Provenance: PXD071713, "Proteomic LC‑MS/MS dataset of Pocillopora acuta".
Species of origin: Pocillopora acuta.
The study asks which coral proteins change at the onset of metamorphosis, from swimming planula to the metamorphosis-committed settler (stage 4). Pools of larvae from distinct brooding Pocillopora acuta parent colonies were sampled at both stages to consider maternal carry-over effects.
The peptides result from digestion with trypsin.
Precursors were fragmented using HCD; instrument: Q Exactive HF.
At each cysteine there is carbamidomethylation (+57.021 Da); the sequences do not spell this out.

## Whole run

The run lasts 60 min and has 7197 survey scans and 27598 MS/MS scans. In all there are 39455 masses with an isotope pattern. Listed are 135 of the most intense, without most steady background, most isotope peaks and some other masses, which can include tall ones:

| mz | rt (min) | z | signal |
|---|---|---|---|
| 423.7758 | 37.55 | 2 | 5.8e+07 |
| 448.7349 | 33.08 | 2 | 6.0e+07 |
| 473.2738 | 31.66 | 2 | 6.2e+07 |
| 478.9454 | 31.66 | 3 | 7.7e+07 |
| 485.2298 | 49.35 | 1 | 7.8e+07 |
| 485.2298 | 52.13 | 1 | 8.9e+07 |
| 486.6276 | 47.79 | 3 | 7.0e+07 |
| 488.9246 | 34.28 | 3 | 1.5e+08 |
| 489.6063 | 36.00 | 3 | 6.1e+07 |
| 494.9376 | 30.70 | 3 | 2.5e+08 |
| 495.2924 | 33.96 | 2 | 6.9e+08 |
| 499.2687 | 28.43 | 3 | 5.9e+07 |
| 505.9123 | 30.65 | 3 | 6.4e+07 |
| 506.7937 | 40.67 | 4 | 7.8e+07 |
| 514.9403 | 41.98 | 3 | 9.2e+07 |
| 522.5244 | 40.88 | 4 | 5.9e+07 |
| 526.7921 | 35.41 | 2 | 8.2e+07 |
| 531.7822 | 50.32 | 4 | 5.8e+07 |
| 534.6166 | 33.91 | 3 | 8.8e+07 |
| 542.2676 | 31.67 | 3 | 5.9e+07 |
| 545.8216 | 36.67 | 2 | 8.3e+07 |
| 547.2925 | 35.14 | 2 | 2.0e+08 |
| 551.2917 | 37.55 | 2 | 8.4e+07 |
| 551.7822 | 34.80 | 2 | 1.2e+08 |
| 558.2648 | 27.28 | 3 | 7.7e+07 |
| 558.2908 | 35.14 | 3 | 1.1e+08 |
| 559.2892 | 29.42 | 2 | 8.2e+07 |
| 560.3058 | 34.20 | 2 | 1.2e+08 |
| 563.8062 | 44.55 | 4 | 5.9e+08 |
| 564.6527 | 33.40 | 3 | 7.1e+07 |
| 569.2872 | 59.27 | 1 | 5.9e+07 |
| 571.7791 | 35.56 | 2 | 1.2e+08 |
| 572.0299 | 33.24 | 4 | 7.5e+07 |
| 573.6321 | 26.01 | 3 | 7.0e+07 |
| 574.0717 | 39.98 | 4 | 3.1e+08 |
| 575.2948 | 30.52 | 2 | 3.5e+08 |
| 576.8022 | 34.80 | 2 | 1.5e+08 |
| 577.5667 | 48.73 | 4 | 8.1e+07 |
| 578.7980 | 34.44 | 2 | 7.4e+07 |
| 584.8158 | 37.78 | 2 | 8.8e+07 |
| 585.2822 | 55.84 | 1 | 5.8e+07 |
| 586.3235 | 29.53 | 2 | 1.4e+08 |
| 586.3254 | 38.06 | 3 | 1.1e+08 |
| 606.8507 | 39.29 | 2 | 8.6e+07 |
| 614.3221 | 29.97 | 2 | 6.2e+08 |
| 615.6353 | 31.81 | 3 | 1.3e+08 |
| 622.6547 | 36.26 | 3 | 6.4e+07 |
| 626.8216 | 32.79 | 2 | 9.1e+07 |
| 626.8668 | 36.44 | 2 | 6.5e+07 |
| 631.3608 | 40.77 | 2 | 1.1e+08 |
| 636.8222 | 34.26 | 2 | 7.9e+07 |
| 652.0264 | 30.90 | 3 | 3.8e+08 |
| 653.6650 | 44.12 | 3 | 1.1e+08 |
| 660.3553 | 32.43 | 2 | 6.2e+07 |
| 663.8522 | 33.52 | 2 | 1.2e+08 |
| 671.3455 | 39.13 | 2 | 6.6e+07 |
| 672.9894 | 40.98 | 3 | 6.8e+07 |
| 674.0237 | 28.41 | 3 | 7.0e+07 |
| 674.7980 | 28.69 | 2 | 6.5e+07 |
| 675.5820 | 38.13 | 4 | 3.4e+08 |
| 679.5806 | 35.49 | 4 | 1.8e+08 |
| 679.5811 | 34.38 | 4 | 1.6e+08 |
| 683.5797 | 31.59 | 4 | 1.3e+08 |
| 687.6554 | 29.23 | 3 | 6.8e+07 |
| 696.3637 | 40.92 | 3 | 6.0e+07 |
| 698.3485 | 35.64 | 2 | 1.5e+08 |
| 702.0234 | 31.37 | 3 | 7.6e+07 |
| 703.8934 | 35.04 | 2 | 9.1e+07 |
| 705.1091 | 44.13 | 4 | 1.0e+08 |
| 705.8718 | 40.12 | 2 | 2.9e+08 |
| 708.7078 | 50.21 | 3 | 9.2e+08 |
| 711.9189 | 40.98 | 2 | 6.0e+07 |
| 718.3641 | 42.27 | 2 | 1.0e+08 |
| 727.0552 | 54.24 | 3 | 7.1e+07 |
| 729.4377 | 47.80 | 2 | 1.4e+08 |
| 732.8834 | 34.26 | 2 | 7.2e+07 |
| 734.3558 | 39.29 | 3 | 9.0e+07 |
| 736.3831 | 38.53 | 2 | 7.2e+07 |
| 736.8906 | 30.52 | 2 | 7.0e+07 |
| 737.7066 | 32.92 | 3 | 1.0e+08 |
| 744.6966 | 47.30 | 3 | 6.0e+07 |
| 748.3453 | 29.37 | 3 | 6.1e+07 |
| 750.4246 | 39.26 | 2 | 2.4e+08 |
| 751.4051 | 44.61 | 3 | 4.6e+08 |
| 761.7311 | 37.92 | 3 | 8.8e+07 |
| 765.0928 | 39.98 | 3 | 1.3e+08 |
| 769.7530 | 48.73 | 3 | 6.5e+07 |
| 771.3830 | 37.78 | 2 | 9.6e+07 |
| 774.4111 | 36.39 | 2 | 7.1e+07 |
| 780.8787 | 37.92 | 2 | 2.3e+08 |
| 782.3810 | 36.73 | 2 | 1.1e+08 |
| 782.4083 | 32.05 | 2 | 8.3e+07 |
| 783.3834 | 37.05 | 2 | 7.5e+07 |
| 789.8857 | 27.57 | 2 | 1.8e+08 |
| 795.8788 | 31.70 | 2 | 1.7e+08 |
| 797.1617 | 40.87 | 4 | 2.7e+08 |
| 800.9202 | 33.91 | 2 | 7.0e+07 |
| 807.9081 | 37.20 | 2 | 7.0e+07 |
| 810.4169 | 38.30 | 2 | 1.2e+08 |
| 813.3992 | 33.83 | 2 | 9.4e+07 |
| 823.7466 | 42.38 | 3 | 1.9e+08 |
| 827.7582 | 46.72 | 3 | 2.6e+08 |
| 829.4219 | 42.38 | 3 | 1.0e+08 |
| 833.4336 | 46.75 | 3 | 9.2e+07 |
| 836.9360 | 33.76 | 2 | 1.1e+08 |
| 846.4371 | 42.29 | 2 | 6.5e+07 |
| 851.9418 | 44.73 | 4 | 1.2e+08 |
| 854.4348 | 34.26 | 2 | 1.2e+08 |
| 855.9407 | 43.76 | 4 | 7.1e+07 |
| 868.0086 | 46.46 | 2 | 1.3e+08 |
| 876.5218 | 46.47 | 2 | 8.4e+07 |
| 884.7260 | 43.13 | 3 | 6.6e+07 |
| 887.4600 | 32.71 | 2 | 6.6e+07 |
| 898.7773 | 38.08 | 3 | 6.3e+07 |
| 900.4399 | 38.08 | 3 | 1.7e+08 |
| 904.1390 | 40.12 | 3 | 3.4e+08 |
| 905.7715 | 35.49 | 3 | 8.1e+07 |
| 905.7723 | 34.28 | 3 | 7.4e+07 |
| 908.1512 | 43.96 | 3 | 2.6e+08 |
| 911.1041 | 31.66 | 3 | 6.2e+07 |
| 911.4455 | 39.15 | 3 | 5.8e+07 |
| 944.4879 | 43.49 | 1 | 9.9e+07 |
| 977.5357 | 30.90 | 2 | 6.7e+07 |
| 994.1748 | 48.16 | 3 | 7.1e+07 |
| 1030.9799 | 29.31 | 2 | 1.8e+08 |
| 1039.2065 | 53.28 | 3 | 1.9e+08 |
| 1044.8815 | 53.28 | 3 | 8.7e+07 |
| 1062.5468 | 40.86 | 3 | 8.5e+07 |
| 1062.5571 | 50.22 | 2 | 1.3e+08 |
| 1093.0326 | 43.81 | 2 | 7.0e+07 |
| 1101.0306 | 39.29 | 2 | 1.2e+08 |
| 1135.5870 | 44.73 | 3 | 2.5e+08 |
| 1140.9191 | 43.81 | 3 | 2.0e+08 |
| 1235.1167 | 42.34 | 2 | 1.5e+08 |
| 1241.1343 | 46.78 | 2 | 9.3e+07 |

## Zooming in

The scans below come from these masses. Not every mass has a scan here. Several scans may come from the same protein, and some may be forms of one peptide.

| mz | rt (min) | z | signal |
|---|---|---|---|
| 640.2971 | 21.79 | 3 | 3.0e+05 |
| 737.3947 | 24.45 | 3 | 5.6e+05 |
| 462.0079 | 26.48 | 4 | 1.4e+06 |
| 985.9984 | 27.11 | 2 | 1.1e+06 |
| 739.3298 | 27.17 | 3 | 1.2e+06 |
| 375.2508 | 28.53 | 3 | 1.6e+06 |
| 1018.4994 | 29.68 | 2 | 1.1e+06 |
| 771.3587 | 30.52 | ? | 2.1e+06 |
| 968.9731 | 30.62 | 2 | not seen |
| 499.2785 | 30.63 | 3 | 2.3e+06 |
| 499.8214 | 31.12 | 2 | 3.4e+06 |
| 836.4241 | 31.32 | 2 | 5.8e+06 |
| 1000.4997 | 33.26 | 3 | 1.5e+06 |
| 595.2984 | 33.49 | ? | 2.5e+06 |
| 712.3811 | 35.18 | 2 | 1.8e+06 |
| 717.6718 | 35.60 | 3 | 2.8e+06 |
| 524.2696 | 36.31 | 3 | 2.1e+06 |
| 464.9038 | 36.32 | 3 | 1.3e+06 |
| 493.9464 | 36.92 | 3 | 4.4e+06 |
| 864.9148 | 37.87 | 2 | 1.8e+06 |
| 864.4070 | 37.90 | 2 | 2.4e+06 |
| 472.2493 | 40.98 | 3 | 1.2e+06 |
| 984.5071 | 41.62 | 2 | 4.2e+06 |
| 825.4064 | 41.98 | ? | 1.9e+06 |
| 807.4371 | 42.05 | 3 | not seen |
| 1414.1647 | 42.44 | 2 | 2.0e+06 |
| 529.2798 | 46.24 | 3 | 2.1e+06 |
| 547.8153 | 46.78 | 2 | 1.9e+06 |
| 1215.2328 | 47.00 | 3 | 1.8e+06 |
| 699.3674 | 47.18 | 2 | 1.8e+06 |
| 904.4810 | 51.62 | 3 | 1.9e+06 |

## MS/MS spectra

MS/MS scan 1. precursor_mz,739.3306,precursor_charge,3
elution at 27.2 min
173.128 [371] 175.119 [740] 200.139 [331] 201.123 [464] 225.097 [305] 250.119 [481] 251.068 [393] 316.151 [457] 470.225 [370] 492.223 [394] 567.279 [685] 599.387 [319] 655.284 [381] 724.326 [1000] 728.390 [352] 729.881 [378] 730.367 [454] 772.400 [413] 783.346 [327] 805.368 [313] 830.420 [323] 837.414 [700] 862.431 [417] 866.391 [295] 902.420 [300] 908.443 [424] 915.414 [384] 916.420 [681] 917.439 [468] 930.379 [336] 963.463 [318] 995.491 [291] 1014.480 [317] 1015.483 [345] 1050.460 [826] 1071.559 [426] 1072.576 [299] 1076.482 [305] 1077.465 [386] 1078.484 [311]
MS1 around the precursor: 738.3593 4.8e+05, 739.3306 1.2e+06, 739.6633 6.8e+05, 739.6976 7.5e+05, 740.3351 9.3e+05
Top candidate: SHELEGALASGSFM[Oxidation]QYCNAK
Chance of being right: 99%
From: Sec16 Sec23-binding domain-containing protein (pdam_00015438, A0A3M6UBA7, Pocillopora damicornis)
Assignments: y2-H2O = 200.139, y2-NH3 = 201.123, b2 = 225.097, y4 = 492.223, y5 = 655.284, b7 = 724.326, y6 = 783.346, b8 = 837.414, y16-H2O(2+) = 866.391, b9 = 908.443, y7 = 930.379, b10 = 995.491, y8 = 1077.465

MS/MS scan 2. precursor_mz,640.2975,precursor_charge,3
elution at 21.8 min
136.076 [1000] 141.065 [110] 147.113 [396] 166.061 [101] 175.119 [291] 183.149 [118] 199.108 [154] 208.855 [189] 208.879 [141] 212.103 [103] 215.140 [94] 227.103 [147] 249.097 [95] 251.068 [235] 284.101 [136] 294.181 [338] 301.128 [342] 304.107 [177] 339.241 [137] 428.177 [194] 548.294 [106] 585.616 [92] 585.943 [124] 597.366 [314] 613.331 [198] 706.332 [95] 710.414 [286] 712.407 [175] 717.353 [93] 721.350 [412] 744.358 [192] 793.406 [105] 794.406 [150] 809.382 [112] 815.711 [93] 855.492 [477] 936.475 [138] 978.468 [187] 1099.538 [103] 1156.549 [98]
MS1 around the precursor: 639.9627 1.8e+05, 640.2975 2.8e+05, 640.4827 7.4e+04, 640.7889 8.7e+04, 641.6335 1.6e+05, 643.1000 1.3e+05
Top candidate: YHADQFGYSKPNTDFK isolated at M+1
Chance of being right: 90%
From: Arsenite methyltransferase (pdam_00012885, A0A3M6UYP2, Pocillopora damicornis)
Assignments: imm Y = 136.076, y1 = 147.113, y2 = 294.181, b2 = 301.128, int(PNTD) = 428.177, y6 = 721.350, y14(2+) = 809.382, y8 = 936.475, y9 = 1099.538, y10 = 1156.549

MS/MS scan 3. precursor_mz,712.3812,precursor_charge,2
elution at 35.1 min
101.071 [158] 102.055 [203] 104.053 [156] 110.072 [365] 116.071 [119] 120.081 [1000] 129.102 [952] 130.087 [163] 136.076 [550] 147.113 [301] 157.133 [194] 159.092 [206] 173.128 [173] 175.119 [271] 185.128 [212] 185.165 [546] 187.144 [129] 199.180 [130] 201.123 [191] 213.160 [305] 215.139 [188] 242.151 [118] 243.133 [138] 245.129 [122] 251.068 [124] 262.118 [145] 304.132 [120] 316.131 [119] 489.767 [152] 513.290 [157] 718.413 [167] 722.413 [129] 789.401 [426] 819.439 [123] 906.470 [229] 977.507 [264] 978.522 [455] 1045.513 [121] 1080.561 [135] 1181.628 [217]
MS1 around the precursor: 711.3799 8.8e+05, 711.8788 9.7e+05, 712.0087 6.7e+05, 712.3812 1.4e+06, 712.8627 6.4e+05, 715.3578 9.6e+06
Top candidate: ALFNPYGSIVNTK
Chance of being right: 90%
From: RRM domain-containing protein (pdam_00006641, A0A3M6TKV9, Pocillopora damicornis)
Assignments: imm F = 120.081, y1-H2O = 129.102, y1-NH3 = 130.087, imm Y = 136.076, y1 = 147.113, a2 = 157.133, b2 = 185.128, y9(2+) = 489.767, y7 = 718.413, y9 = 978.522

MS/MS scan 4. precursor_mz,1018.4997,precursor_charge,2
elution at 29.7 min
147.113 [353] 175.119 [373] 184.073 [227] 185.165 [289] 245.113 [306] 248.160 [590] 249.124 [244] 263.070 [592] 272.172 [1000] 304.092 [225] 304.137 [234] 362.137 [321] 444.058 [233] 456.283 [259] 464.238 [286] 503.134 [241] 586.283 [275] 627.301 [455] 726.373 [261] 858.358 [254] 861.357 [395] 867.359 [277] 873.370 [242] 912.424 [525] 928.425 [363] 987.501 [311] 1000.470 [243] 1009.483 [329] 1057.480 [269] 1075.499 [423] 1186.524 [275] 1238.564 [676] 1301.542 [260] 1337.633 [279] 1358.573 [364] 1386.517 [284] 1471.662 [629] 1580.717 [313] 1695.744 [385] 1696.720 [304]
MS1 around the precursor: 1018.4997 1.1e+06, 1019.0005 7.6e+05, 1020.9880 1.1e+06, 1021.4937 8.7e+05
Top candidate: VLKDGGEVYFSDVYTDTK
Chance of being right: 99%
From: Arsenite methyltransferase (pdam_00012885, A0A3M6UYP2, Pocillopora damicornis)
Assignments: y1 = 147.113, a2 = 185.165, y2 = 248.160, b4 = 456.283, y4 = 464.238, y5 = 627.301, y6 = 726.373, y16(2+) = 912.424, y8 = 928.425, y9-H2O = 1057.480, y9 = 1075.499, y10 = 1238.564, y11 = 1337.633, y14 = 1580.717, y15 = 1695.744

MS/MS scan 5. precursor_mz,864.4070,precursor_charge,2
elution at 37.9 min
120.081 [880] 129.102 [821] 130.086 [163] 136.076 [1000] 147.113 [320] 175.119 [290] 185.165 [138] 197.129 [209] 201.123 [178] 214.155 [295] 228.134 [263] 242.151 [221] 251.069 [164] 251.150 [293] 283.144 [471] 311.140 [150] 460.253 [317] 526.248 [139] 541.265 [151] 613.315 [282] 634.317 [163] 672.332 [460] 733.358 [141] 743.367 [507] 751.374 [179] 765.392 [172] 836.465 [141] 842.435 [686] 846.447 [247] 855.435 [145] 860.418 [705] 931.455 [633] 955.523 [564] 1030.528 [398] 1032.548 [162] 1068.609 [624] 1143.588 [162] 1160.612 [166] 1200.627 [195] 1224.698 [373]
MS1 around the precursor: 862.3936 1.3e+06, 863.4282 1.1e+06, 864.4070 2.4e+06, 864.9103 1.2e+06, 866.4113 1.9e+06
Top candidate: FYGCGLVAPEALDGMK
Chance of being right: 99%
From: Arsenite methyltransferase (pdam_00012885, A0A3M6UYP2, Pocillopora damicornis)
Assignments: imm F = 120.081, y1-H2O = 129.102, y1-NH3 = 130.086, imm Y = 136.076, y1 = 147.113, a2 = 283.144, b2 = 311.140, int(PEALD) = 526.248, y6 = 634.317, y13-NH3(2+) = 672.332, y8 = 860.418, y9 = 931.455, y10 = 1030.528, y11 = 1143.588, y12 = 1200.627

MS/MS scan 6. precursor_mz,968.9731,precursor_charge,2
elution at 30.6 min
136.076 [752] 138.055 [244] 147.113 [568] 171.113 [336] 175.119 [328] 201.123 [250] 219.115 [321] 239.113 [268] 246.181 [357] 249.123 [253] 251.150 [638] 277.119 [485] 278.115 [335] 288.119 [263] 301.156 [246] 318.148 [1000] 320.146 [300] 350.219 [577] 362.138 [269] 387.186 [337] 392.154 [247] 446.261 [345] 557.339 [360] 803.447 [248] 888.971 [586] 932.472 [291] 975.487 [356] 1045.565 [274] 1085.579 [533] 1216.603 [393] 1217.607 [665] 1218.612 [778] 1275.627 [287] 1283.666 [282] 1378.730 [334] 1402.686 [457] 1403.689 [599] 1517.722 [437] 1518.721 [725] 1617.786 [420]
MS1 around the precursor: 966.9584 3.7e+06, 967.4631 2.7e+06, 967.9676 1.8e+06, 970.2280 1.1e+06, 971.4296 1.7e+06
Top candidate: YNNVYHYATLYSTSLK
Chance of being right: 90%
From: Endonuclease domain-containing 1 protein-like (PMEA_00033977, A0AAU9XY97, Pocillopora meandrina)
Assignments: imm Y = 136.076, y1 = 147.113, b2 = 278.115, b3 = 392.154, y11 = 1283.666

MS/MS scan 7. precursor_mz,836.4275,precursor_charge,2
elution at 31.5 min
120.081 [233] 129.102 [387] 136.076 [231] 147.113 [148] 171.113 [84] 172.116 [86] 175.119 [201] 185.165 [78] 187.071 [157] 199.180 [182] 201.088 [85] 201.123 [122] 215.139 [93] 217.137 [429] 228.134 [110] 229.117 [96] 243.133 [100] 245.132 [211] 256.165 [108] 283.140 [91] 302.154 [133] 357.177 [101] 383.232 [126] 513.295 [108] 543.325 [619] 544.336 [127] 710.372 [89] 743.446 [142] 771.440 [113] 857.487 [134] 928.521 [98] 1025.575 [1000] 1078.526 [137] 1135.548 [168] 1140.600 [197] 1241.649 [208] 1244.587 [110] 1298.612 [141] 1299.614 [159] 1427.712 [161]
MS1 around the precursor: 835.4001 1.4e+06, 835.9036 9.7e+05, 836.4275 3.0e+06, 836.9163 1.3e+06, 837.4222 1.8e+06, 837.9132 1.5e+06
Top candidate: MLGETDPANSLPGTIR
Chance of being right: 90%
From: Nucleoside diphosphate kinase (PMEA_00033535, A0AAU9W1J5, Pocillopora meandrina)
Assignments: int(LG) = 171.113, y1 = 175.119, int(GE) = 187.071, int(SL) = 201.123, int(TI) = 215.139, a2 = 217.137, b2 = 245.132, int(PAN) = 283.140, b3 = 302.154, y10(2+) = 513.295, y5 = 543.325, y7 = 743.446, y8 = 857.487, y9 = 928.521, y10 = 1025.575, y11 = 1140.600, y12 = 1241.649, y14 = 1427.712

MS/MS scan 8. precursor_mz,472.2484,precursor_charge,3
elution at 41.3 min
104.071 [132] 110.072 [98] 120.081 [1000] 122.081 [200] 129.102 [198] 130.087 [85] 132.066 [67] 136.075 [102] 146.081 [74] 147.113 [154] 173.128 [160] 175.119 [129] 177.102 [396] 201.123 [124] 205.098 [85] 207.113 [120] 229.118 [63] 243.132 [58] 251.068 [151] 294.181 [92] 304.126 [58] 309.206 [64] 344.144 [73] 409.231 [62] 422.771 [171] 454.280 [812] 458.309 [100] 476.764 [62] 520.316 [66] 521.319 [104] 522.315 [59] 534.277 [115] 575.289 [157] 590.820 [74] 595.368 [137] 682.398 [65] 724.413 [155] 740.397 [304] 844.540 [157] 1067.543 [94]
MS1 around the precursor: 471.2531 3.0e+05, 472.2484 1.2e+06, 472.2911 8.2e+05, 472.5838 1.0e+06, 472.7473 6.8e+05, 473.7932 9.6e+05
Top candidate: FSLDDIEHGILR
Chance of being right: 99%
From: DUF547 domain-containing protein (pdam_00003177, A0A3M6UAW3, Pocillopora damicornis)
Assignments: imm H = 110.072, imm F = 120.081, y1 = 175.119, a2 = 207.113, int(LDD) = 344.144, y4 = 458.309, y8(2+) = 476.764, y9(2+) = 534.277, y10(2+) = 590.820, y5 = 595.368, y6 = 724.413, y9 = 1067.543

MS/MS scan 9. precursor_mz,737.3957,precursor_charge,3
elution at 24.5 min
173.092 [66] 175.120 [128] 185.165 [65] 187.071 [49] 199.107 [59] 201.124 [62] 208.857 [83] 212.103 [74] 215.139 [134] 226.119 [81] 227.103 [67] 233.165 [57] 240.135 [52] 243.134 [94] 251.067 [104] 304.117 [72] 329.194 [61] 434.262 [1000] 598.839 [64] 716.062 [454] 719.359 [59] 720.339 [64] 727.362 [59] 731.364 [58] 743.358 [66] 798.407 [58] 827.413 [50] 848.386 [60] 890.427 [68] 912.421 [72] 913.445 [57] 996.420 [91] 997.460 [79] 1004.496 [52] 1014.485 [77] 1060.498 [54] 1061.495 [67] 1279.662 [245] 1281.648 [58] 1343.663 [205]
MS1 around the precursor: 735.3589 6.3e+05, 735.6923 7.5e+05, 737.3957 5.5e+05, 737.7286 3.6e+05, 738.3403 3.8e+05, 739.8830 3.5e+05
Top candidate: VLM[Oxidation]ATNRPDTLDPALTRPGR
Chance of being right: 60%
From: 26S proteasome regulatory subunit 7 (pdam_00020552, A0A3M6UBT2, Pocillopora damicornis), if the peptide is right
Assignments: y1 = 175.120, a2 = 185.165, y3 = 329.194, y8(2+) = 434.262, y11(2+) = 598.839, p-CH4SO(3+) = 716.062, b12-CH4SO = 1279.662, b12 = 1343.663

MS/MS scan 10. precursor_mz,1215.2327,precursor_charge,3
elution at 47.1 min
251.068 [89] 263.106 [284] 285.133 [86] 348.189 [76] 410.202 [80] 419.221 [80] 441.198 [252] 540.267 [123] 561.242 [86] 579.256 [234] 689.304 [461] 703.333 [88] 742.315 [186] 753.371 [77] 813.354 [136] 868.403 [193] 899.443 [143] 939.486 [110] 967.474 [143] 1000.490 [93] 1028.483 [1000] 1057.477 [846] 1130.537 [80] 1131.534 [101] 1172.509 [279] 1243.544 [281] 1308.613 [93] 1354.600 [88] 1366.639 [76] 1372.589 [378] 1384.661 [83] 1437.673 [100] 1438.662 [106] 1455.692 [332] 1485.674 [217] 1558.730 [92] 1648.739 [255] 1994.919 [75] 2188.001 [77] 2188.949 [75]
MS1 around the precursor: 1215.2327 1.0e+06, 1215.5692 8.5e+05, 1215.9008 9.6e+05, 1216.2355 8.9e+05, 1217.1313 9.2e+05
Top candidate: HFEFQPLEPGTTAPIDDVYIEADPFAYCASNK isolated at M+1
Chance of being right: 99%
From: Arsenite methyltransferase (pdam_00012885, A0A3M6UYP2, Pocillopora damicornis)
Assignments: b2 = 285.133, y3 = 348.189, y4 = 419.221, int(PIDD) = 441.198, int(PIDDV) = 540.267, b4 = 561.242, y5 = 579.256, b5 = 689.304, int(PIDDVY) = 703.333, y6 = 742.315, y7 = 813.354, b7 = 899.443, a8 = 1000.490, b8 = 1028.483, y9 = 1057.477, y10 = 1172.509, y11 = 1243.544, y12-H2O = 1354.600, b12-H2O = 1366.639, y12 = 1372.589, b12 = 1384.661, b13-H2O = 1437.673, b13-NH3 = 1438.662, b13 = 1455.692, y13 = 1485.674, y14 = 1648.739, b18 = 1994.919, y19 = 2188.001

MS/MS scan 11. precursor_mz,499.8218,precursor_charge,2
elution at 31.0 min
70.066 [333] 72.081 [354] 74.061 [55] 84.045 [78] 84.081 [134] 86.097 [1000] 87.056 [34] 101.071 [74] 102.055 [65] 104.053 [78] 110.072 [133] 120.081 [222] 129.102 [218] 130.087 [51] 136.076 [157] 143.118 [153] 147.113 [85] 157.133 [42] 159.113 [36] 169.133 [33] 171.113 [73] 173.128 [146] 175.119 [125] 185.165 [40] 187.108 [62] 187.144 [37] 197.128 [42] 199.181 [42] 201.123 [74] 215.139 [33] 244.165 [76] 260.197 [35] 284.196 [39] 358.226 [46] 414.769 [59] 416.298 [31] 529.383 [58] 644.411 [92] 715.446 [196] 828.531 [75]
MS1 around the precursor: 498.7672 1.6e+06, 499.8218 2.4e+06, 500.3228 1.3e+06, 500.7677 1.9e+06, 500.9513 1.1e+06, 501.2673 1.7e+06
Top candidate: GLIADIIKR
Chance of being right: 99%
From: Nucleoside diphosphate kinase (PMEA_00033535, A0AAU9W1J5, Pocillopora meandrina)
Assignments: imm K-NH3 = 84.081, imm L/I = 86.097, a2 = 143.118, b2 = 171.113, y1 = 175.119, b3 = 284.196, y6(2+) = 358.226, y7(2+) = 414.769, y3 = 416.298, y4 = 529.383, y5 = 644.411, y6 = 715.446, y7 = 828.531

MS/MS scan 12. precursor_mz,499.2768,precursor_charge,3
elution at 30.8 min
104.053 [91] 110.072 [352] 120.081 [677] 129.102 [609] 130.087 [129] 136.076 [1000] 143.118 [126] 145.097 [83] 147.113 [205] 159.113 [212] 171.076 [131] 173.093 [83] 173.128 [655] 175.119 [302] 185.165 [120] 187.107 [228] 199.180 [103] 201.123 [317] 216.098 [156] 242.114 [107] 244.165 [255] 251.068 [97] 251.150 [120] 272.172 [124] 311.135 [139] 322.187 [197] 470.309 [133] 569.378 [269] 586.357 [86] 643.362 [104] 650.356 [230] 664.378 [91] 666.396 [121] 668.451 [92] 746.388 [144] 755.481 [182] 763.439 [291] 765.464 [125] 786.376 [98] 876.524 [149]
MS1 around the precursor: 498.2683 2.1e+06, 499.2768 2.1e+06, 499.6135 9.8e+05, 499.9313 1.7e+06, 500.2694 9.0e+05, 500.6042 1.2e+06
Top candidate: VSQGTFLIDIM[Oxidation]KK
Chance of being right: 90%
From: Transcobalamin-like C-terminal domain-containing protein (PMEA_00028222, A0AAU9XT99, Pocillopora meandrina)
Assignments: imm M = 104.053, imm F = 120.081, y1-H2O = 129.102, y1-NH3 = 130.087, y1 = 147.113, a2 = 159.113, b2 = 187.107, y5-CH4SO = 586.357, y5 = 650.356, y6 = 763.439, y7 = 876.524

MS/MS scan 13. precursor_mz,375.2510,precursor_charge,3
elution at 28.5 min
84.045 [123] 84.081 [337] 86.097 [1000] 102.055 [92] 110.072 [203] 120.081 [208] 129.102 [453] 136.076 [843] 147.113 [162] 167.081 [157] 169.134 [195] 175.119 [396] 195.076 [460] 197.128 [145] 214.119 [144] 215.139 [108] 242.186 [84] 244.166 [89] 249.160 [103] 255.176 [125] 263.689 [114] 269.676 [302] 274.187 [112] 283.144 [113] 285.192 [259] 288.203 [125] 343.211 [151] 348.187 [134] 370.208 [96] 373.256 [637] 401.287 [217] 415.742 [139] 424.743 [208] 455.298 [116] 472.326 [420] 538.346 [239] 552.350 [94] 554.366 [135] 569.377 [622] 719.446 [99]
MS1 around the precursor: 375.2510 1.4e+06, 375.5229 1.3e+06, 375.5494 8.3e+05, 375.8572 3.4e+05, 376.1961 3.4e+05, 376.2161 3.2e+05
Top candidate: LKVNVPVVVR isolated at M+1
Chance of being right: 99%
From: Succinate--CoA ligase [GDP-forming] subunit beta, mitochondrial (pdam_00001415, A0A3M6V3V3, Pocillopora damicornis)
Assignments: imm K-NH3 = 84.081, imm L/I = 86.097, y1 = 175.119, b2 = 242.186, y2 = 274.187, y5(2+) = 285.192, y3 = 373.256, b4 = 455.298, y4 = 472.326, y5-NH3 = 552.350, b5 = 554.366, y5 = 569.377

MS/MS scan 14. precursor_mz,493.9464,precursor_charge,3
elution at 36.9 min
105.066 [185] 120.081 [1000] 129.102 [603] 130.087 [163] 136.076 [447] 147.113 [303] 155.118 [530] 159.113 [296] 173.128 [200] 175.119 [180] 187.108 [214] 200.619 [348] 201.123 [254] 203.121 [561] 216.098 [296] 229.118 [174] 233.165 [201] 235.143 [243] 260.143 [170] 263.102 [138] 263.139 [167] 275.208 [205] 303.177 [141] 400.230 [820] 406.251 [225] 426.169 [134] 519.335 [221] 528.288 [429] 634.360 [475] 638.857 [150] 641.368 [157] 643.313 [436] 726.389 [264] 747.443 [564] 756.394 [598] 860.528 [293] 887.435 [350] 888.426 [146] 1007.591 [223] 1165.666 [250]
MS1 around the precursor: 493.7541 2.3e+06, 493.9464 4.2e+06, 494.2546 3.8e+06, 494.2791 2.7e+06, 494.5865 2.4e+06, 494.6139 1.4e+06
Against scan 12, this peptide measures about 15.99 Da lighter. The peaks in common include scan 12's b2 and y1. Moved by the same mass: that scan's y5 to 634.360, y6 to 747.443, y7 to 860.528.
Top candidate: VSQGTFLIDIMKK
Chance of being right: 99%
From: Transcobalamin-like C-terminal domain-containing protein (PMEA_00028222, A0AAU9XT99, Pocillopora meandrina)
Assignments: imm F = 120.081, y1-H2O = 129.102, y1-NH3 = 130.087, y1 = 147.113, a2 = 159.113, b2 = 187.108, y2 = 275.208, y3 = 406.251, y4 = 519.335, y5 = 634.360, y11-NH3(2+) = 638.857, y6 = 747.443, y7 = 860.528, y8 = 1007.591, y10 = 1165.666

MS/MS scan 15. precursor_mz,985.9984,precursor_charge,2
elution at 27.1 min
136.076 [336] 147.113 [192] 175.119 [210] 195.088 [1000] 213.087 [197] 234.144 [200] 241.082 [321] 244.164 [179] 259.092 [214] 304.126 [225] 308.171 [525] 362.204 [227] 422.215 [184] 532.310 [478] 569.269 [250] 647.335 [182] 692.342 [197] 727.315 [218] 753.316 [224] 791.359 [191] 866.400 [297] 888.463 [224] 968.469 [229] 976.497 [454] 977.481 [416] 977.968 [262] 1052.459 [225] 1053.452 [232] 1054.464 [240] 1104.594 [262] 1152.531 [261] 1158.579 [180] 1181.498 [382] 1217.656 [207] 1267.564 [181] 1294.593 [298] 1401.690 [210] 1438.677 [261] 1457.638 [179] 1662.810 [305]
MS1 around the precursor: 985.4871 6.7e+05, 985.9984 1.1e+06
Top candidate: unidentified

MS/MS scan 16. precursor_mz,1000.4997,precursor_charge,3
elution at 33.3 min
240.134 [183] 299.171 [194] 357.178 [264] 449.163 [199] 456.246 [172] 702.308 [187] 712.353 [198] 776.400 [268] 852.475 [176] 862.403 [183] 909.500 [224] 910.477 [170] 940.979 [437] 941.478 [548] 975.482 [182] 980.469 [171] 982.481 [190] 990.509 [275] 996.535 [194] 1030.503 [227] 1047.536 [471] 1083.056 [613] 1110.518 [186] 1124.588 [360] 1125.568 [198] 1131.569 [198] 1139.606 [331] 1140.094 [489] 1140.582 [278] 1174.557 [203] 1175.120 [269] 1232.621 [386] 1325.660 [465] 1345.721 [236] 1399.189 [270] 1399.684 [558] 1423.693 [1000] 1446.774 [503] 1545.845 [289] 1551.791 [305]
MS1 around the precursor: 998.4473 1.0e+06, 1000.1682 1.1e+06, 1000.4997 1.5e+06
Top candidate: SIFGEDALANVSIEKPSDQSGPSVTGHVR isolated at M+2
Chance of being right: 99%
From: Coatomer subunit beta (pdam_00020420, A0A3M6TM54, Pocillopora damicornis)
Assignments: int(LAN) = 299.171, b7-H2O = 702.308, y14(2+) = 712.353, y15(2+) = 776.400, y8 = 852.475, y9 = 909.500, y18(2+) = 940.979, y18(2+) iso1 = 941.478, y19(2+) = 990.509, y10 = 996.535, y20(2+) = 1047.536, y21(2+) = 1083.056, y11 = 1124.588, y22(2+) = 1139.606, y23(2+) = 1175.120, y24(2+) = 1232.621, y26(2+) = 1325.660, y27(2+) = 1399.189, y27(2+) iso1 = 1399.684, y14 = 1423.693, y15 = 1551.791

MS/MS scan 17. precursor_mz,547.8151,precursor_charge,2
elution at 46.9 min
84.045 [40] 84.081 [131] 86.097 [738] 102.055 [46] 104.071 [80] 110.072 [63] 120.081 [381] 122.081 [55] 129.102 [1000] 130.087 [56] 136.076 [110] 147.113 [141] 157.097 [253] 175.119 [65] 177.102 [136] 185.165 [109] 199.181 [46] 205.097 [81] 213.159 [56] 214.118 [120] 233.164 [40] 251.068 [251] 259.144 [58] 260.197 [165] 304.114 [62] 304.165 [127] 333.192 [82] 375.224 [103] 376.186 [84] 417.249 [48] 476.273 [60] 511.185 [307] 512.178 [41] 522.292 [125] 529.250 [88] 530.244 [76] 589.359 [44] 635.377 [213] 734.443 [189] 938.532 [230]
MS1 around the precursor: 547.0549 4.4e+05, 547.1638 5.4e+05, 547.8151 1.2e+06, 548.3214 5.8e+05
Top candidate: GVGFVLFDLK
Chance of being right: 99%
From: RRM domain-containing protein (pdam_00006641, A0A3M6TKV9, Pocillopora damicornis)
Assignments: imm K-NH3 = 84.081, imm L/I = 86.097, imm F = 120.081, a2 = 129.102, y1-NH3 = 130.087, y1 = 147.113, b2 = 157.097, int(GF-CO) = 177.102, int(VL-CO) = 185.165, int(GF) = 205.097, int(VL) = 213.159, b3 = 214.118, y2 = 260.197, int(VGF) = 304.165, y3 = 375.224, int(LFD) = 376.186, int(GFVL) = 417.249, y4 = 522.292, y5 = 635.377, y6 = 734.443, y8 = 938.532

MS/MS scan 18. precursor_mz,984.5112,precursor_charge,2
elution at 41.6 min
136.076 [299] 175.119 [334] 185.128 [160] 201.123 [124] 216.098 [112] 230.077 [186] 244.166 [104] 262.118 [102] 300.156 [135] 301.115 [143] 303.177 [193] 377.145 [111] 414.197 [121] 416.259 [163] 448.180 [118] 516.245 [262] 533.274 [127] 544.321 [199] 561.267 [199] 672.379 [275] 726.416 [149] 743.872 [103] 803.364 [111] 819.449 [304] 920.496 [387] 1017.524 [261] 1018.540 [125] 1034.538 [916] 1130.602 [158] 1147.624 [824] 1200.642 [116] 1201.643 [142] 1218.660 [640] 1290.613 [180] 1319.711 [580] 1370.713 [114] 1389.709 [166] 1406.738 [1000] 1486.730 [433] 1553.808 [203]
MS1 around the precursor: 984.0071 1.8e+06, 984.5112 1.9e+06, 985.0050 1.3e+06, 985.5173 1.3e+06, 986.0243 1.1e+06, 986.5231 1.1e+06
Top candidate: LADNFSTALNTFQQLQR isolated at M+1
Chance of being right: 99%
From: t-SNARE coiled-coil homology domain-containing protein (pdam_00010477, A0A3M6V138, Pocillopora damicornis)
Assignments: y1 = 175.119, b2 = 185.128, int(NT) = 216.098, int(DN) = 230.077, int(NF) = 262.118, b3 = 300.156, int(ADN) = 301.115, y2 = 303.177, int(DNF) = 377.145, b4 = 414.197, y3 = 416.259, int(ADNF) = 448.180, a5 = 533.274, y4 = 544.321, b5 = 561.267, y5 = 672.379, b8-NH3 = 803.364, y6 = 819.449, y7 = 920.496, y8 = 1034.538, y9-NH3 = 1130.602, y9 = 1147.624, y10-H2O = 1200.642, y10-NH3 = 1201.643, y10 = 1218.660, y11 = 1319.711, y12-NH3 = 1389.709, y12 = 1406.738, y13 = 1553.808

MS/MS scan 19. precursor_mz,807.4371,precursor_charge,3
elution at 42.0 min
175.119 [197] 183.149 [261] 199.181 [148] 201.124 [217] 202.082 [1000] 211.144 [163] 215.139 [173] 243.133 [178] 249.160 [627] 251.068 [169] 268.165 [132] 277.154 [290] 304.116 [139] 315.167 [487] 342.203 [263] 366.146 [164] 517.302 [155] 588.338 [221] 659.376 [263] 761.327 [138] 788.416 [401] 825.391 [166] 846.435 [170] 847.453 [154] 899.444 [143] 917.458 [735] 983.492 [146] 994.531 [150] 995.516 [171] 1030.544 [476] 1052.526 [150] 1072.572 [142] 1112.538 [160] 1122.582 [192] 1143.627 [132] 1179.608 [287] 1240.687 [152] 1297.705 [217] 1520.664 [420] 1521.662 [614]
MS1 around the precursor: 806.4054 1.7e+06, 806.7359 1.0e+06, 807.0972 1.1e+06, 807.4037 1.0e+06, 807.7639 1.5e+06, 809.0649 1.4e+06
Top candidate: YLAEKLEFQGPLLEEAAEQIK isolated at M+1
Chance of being right: 99%
From: Succinate--CoA ligase [GDP-forming] subunit beta, mitochondrial (pdam_00001415, A0A3M6V3V3, Pocillopora damicornis)
Assignments: int(PL-CO) = 183.149, int(PL) = 211.144, int(LE-CO) = 215.139, int(LE) = 243.133, a2 = 249.160, int(GPL) = 268.165, b2 = 277.154, y4 = 517.302, y5 = 588.338, y6 = 659.376, y7 = 788.416, b7 = 847.453, y8-H2O = 899.444, y8 = 917.458, b8 = 994.531, y9 = 1030.544, b9 = 1122.582, y10 = 1143.627, b10 = 1179.608, y11 = 1240.687, y12 = 1297.705

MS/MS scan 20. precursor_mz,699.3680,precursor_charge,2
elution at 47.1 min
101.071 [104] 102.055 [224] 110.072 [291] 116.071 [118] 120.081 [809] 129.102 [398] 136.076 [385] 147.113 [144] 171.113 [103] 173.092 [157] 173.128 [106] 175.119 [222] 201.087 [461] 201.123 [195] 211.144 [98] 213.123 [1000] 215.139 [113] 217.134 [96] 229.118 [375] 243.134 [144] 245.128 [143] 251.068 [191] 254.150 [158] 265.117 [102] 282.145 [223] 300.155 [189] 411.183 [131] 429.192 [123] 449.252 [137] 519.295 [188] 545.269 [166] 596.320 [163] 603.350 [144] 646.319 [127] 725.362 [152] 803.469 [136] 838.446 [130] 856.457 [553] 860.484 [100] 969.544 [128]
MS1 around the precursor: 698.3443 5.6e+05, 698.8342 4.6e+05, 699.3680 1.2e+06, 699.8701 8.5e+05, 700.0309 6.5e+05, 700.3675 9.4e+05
Top candidate: EAVELPLTHFEL
Chance of being right: 99%
From: 26S proteasome regulatory subunit 6B (pdam_00001871, A0A3M6TNI0, Pocillopora damicornis)
Assignments: a1 = 102.055, imm H = 110.072, imm F = 120.081, int(AV) = 171.113, a2 = 173.092, b2 = 201.087, int(VE-CO) = 201.123, int(LP) = 211.144, int(LT) = 215.139, int(VE) = 229.118, y2-H2O = 243.134, b3-H2O = 282.145, b3 = 300.155, b4-H2O = 411.183, int(PLTH) = 449.252, y4 = 545.269, int(PLTHF) = 596.320, y5 = 646.319, int(PLTHFE) = 725.362, y7-H2O = 838.446, y7 = 856.457, y8 = 969.544

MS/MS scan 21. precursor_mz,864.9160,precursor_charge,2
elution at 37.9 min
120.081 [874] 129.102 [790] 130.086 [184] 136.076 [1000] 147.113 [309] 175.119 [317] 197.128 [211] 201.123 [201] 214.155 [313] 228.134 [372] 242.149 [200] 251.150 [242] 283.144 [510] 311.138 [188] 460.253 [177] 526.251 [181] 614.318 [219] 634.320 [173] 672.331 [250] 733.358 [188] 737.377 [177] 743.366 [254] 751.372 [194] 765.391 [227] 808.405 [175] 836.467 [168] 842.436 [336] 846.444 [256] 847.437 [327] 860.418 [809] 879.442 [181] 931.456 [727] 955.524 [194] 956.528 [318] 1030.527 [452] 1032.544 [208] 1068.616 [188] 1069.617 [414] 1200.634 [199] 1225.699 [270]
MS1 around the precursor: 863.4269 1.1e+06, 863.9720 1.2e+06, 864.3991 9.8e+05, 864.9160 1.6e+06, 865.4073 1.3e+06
Top candidate: FYGCGLVAPEALDGMK isolated at M+1
Chance of being right: 90%
From: Arsenite methyltransferase (pdam_00012885, A0A3M6UYP2, Pocillopora damicornis)
Assignments: imm F = 120.081, y1-H2O = 129.102, y1-NH3 = 130.086, imm Y = 136.076, y1 = 147.113, a2 = 283.144, b2 = 311.138, int(PEALD) = 526.251, y6 = 634.320, y13-NH3(2+) = 672.331, y8 = 860.418, y9 = 931.456, y10 = 1030.527, y12 = 1200.634

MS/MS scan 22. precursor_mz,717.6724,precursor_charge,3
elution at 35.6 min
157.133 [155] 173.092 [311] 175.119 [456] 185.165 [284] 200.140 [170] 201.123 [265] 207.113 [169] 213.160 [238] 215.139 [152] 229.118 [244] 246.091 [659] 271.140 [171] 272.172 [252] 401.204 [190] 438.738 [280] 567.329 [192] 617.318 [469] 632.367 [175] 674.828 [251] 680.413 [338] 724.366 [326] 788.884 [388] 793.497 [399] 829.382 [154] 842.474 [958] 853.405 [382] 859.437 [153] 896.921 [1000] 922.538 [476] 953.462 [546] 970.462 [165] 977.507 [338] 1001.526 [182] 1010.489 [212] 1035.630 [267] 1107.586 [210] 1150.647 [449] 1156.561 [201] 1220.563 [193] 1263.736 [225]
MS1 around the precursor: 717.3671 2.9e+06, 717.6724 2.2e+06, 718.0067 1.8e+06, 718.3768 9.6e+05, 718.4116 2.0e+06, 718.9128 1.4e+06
Top candidate: MNLSEEVDLEDYVARPDR
Chance of being right: 99%
From: 26S proteasome regulatory subunit 6B (pdam_00001871, A0A3M6TNI0, Pocillopora damicornis)
Assignments: y1 = 175.119, int(LS) = 201.123, int(EV) = 229.118, b2 = 246.091, y7(2+) = 438.738, y10(2+) = 617.318, y11(2+) = 674.828, y12(2+) = 724.366, y13(2+) = 788.884, y14(2+) = 853.405, y7-NH3 = 859.437, y15(2+) = 896.921, y16(2+) = 953.462, y17(2+) = 1010.489

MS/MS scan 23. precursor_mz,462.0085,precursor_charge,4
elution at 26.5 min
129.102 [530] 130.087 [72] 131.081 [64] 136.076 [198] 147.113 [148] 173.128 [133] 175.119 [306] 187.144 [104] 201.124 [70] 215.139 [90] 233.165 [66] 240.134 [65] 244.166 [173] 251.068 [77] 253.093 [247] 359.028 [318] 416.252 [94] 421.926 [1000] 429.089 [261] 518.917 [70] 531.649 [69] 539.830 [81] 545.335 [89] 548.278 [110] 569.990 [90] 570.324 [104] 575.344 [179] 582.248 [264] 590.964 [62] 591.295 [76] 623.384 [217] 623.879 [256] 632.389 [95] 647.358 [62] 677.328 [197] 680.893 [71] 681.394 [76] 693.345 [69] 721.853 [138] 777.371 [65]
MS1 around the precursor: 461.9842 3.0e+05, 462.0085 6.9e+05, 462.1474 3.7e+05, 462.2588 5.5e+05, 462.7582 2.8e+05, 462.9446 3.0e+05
Top candidate: HDTLDPALLRPGRLDR
Chance of being right: 35%
From: 26S proteasome regulatory subunit 6B (pdam_00001871, A0A3M6TNI0, Pocillopora damicornis), if the peptide is right
Assignments: y1 = 175.119, int(TL-CO) = 187.144, int(TL) = 215.139, b2 = 253.093, y11(3+) = 421.926, y14(3+) = 531.649, y9-NH3(2+) = 539.830, y15(3+) = 569.990, y15(3+) iso1 = 570.324, y10-NH3(2+) = 575.344, b5 = 582.248, y11-H2O(2+) = 623.384, y11-NH3(2+) = 623.879, y11(2+) = 632.389, y12-H2O(2+) = 680.893, y12-NH3(2+) = 681.394

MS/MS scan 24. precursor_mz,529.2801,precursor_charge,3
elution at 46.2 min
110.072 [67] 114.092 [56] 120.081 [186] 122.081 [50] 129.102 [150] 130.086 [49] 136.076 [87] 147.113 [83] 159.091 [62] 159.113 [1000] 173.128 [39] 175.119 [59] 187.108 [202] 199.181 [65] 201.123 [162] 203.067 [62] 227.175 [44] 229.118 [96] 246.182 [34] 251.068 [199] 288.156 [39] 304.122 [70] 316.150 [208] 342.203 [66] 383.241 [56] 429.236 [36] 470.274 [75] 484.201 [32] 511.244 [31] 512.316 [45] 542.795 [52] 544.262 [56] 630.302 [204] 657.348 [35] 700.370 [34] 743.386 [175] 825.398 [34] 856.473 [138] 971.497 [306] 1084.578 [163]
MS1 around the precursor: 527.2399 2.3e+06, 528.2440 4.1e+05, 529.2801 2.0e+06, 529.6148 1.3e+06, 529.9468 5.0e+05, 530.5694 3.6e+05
Top candidate: SVSDILDLLCSHVK
Chance of being right: 99%
From: Dynein axonemal assembly factor 5 TPR repeats domain-containing protein (PMEA_00015561, A0AAU9X366, Pocillopora meandrina)
Assignments: imm H = 110.072, y1-H2O = 129.102, y1-NH3 = 130.086, y1 = 147.113, a2 = 159.113, b2 = 187.108, int(IL-CO) = 199.181, int(DI-CO) = 201.123, int(SD) = 203.067, int(IL) = 227.175, int(DI) = 229.118, y2 = 246.182, int(SDI) = 316.150, int(DIL) = 342.203, y3 = 383.241, int(SDIL) = 429.236, y4 = 470.274, int(CSHV) = 484.201, y9(2+) = 542.795, y5 = 630.302, y12(2+) = 700.370, y6 = 743.386, y7 = 856.473, y8 = 971.497, y9 = 1084.578

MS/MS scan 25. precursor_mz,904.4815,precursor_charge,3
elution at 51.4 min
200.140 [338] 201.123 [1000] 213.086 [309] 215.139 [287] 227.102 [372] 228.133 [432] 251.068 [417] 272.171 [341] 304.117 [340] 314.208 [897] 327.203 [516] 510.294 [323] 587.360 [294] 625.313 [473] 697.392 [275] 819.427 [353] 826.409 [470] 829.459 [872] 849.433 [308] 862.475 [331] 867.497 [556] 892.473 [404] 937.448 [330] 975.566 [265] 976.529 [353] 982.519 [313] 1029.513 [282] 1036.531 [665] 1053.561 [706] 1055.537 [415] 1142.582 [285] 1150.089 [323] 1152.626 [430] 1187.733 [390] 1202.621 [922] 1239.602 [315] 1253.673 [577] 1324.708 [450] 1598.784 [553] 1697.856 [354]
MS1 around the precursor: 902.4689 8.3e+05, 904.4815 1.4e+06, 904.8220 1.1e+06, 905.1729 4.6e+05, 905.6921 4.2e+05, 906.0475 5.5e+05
Top candidate: SILVNIFGGIVNCATVADGITSAYKK
Chance of being right: 90%
From: Succinate--CoA ligase [GDP-forming] subunit beta, mitochondrial (pdam_00001415, A0A3M6V3V3, Pocillopora damicornis)
Assignments: int(NI-CO) = 200.140, b2 = 201.123, int(IT) = 215.139, int(NI) = 228.133, b3 = 314.208, int(LVN) = 327.203, b5-NH3 = 510.294, y6 = 697.392, y16(2+) = 849.433, y8 = 867.497, y9 = 982.519, y20(2+) = 1036.531, y10 = 1053.561, y22(2+) = 1150.089, y11 = 1152.626, y12 = 1253.673, y13 = 1324.708, y15 = 1598.784, y16 = 1697.856

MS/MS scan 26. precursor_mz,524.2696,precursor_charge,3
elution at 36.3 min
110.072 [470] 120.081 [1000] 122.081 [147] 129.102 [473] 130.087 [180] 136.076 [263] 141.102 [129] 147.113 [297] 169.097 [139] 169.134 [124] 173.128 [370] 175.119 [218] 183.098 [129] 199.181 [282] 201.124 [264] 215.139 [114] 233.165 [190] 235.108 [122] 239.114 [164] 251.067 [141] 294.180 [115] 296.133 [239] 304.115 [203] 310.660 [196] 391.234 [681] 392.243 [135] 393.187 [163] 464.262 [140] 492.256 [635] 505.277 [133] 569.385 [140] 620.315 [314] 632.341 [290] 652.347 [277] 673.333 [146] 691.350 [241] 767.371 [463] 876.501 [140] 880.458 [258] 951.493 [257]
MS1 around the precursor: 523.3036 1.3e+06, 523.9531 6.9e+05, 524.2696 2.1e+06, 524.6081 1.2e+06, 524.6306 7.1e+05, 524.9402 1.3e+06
Top candidate: HTGPVQALDFNPFK
Chance of being right: 99%
From: Sec16 Sec23-binding domain-containing protein (pdam_00015438, A0A3M6UBA7, Pocillopora damicornis)
Assignments: imm H = 110.072, imm F = 120.081, y1-H2O = 129.102, y1-NH3 = 130.087, y1 = 147.113, b2 = 239.114, y2 = 294.180, b3 = 296.133, b6(2+) = 310.660, y3 = 391.234, b4 = 393.187, a5 = 464.262, b5 = 492.256, y4 = 505.277, b6 = 620.315, y5 = 652.347, b7 = 691.350, y6 = 767.371, y7 = 880.458, y8 = 951.493

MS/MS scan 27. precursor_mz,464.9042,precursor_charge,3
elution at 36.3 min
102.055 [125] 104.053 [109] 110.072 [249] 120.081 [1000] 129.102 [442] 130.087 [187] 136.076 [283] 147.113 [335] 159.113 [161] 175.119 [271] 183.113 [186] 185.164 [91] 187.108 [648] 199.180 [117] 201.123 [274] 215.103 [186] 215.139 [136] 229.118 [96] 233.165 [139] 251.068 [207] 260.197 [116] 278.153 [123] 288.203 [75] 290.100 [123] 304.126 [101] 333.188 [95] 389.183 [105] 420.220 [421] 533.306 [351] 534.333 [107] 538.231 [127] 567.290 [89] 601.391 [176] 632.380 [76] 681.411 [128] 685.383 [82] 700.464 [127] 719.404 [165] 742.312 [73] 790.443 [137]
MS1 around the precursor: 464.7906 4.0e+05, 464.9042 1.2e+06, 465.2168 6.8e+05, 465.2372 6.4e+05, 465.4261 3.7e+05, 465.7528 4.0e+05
Top candidate: DVSSDVASVLSASR
Chance of being right: 99%
From: Arsenite methyltransferase (pdam_00012885, A0A3M6UYP2, Pocillopora damicornis)
Assignments: y1 = 175.119, a2 = 187.108, b2 = 215.103, int(SSD) = 290.100, y3 = 333.188, y4 = 420.220, y5 = 533.306, y7 = 719.404, y8 = 790.443

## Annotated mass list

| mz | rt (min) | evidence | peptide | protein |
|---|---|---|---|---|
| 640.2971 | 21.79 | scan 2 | YHADQFGYSKPNTDFK isolated at M+1 | Arsenite methyltransferase (A0A3M6UYP2) |
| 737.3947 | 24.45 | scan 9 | VLM[Oxidation]ATNRPDTLDPALTRPGR (uncertain) | 26S proteasome regulatory subunit 7 (A0A3M6UBT2), if the peptide is right |
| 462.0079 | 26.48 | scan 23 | HDTLDPALLRPGRLDR (only a guess) | 26S proteasome regulatory subunit 6B (A0A3M6TNI0), if the peptide is right |
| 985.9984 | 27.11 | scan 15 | unassigned | - |
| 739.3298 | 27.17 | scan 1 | SHELEGALASGSFM[Oxidation]QYCNAK | Sec16 Sec23-binding domain-containing protein (A0A3M6UBA7) |
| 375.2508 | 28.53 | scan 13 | LKVNVPVVVR isolated at M+1 | Succinate--CoA ligase [GDP-forming] subunit beta, mitochondrial (A0A3M6V3V3) |
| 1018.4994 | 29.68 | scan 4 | VLKDGGEVYFSDVYTDTK | Arsenite methyltransferase (A0A3M6UYP2) |
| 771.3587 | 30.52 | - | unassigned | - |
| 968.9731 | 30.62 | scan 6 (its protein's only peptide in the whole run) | YNNVYHYATLYSTSLK | Endonuclease domain-containing 1 protein-like (A0AAU9XY97) (rests on one peptide) |
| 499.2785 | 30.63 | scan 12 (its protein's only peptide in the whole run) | VSQGTFLIDIM[Oxidation]KK | Transcobalamin-like C-terminal domain-containing protein (A0AAU9XT99) (rests on one peptide) |
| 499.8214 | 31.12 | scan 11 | GLIADIIKR | Nucleoside diphosphate kinase (A0AAU9W1J5) |
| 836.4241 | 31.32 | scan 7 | MLGETDPANSLPGTIR | Nucleoside diphosphate kinase (A0AAU9W1J5) |
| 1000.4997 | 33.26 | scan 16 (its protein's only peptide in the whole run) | SIFGEDALANVSIEKPSDQSGPSVTGHVR isolated at M+2 | Coatomer subunit beta (A0A3M6TM54) (rests on one peptide) |
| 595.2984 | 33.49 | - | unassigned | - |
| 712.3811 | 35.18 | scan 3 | ALFNPYGSIVNTK | RRM domain-containing protein (A0A3M6TKV9) |
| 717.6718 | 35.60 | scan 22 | MNLSEEVDLEDYVARPDR | 26S proteasome regulatory subunit 6B (A0A3M6TNI0) |
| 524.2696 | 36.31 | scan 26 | HTGPVQALDFNPFK | Sec16 Sec23-binding domain-containing protein (A0A3M6UBA7) |
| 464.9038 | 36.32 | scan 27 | DVSSDVASVLSASR | Arsenite methyltransferase (A0A3M6UYP2) |
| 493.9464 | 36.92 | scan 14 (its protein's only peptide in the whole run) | VSQGTFLIDIMKK | Transcobalamin-like C-terminal domain-containing protein (A0AAU9XT99) (rests on one peptide) |
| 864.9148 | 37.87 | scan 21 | FYGCGLVAPEALDGMK isolated at M+1 | Arsenite methyltransferase (A0A3M6UYP2) |
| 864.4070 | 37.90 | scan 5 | FYGCGLVAPEALDGMK | Arsenite methyltransferase (A0A3M6UYP2) |
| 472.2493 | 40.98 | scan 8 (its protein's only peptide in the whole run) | FSLDDIEHGILR | DUF547 domain-containing protein (A0A3M6UAW3) (rests on one peptide) |
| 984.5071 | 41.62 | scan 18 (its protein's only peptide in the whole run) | LADNFSTALNTFQQLQR isolated at M+1 | t-SNARE coiled-coil homology domain-containing protein (A0A3M6V138) (rests on one peptide) |
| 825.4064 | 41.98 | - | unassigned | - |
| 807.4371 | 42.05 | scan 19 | YLAEKLEFQGPLLEEAAEQIK isolated at M+1 | Succinate--CoA ligase [GDP-forming] subunit beta, mitochondrial (A0A3M6V3V3) |
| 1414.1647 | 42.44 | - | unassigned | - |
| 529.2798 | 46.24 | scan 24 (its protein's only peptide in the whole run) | SVSDILDLLCSHVK | Dynein axonemal assembly factor 5 TPR repeats domain-containing protein (A0AAU9X366) (rests on one peptide) |
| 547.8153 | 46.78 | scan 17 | GVGFVLFDLK | RRM domain-containing protein (A0A3M6TKV9) |
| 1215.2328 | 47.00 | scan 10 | HFEFQPLEPGTTAPIDDVYIEADPFAYCASNK isolated at M+1 | Arsenite methyltransferase (A0A3M6UYP2) |
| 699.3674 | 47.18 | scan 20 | EAVELPLTHFEL | 26S proteasome regulatory subunit 6B (A0A3M6TNI0) |
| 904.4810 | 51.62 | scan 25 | SILVNIFGGIVNCATVADGITSAYKK | Succinate--CoA ligase [GDP-forming] subunit beta, mitochondrial (A0A3M6V3V3) |

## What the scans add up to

- Scans 1 and 26: 2 peptides of Sec16 Sec23-binding domain-containing protein (pdam_00015438, A0A3M6UBA7, Pocillopora damicornis). These scans cover residues 92-105 and 391-410 of its 1191 residues.
- Scans 2, 4, 5, 10, 21 and 27: 5 peptides of Arsenite methyltransferase (pdam_00012885, A0A3M6UYP2, Pocillopora damicornis). These scans cover residues 58-73, 117-132, 174-191, 299-312 and 316-347 of its 381 residues.
- Scans 3 and 17: 2 peptides of RRM domain-containing protein (pdam_00006641, A0A3M6TKV9, Pocillopora damicornis). These scans cover residues 118-130 and 142-151 of its 327 residues.
- Scans 7 and 11: 2 peptides of Nucleoside diphosphate kinase (PMEA_00033535, A0AAU9W1J5, Pocillopora meandrina). These scans cover residues 230-245 and 341-349 of its 474 residues.
- Scans 13, 19 and 25: 3 peptides of Succinate--CoA ligase [GDP-forming] subunit beta, mitochondrial (pdam_00001415, A0A3M6V3V3, Pocillopora damicornis). These scans cover residues 234-254 and 385-420 of its 459 residues.
- Scans 20 and 22: 2 peptides of 26S proteasome regulatory subunit 6B (pdam_00001871, A0A3M6TNI0, Pocillopora damicornis). These scans cover residues 173-184 and 346-363 of its 412 residues. Scan 23 may belong here too.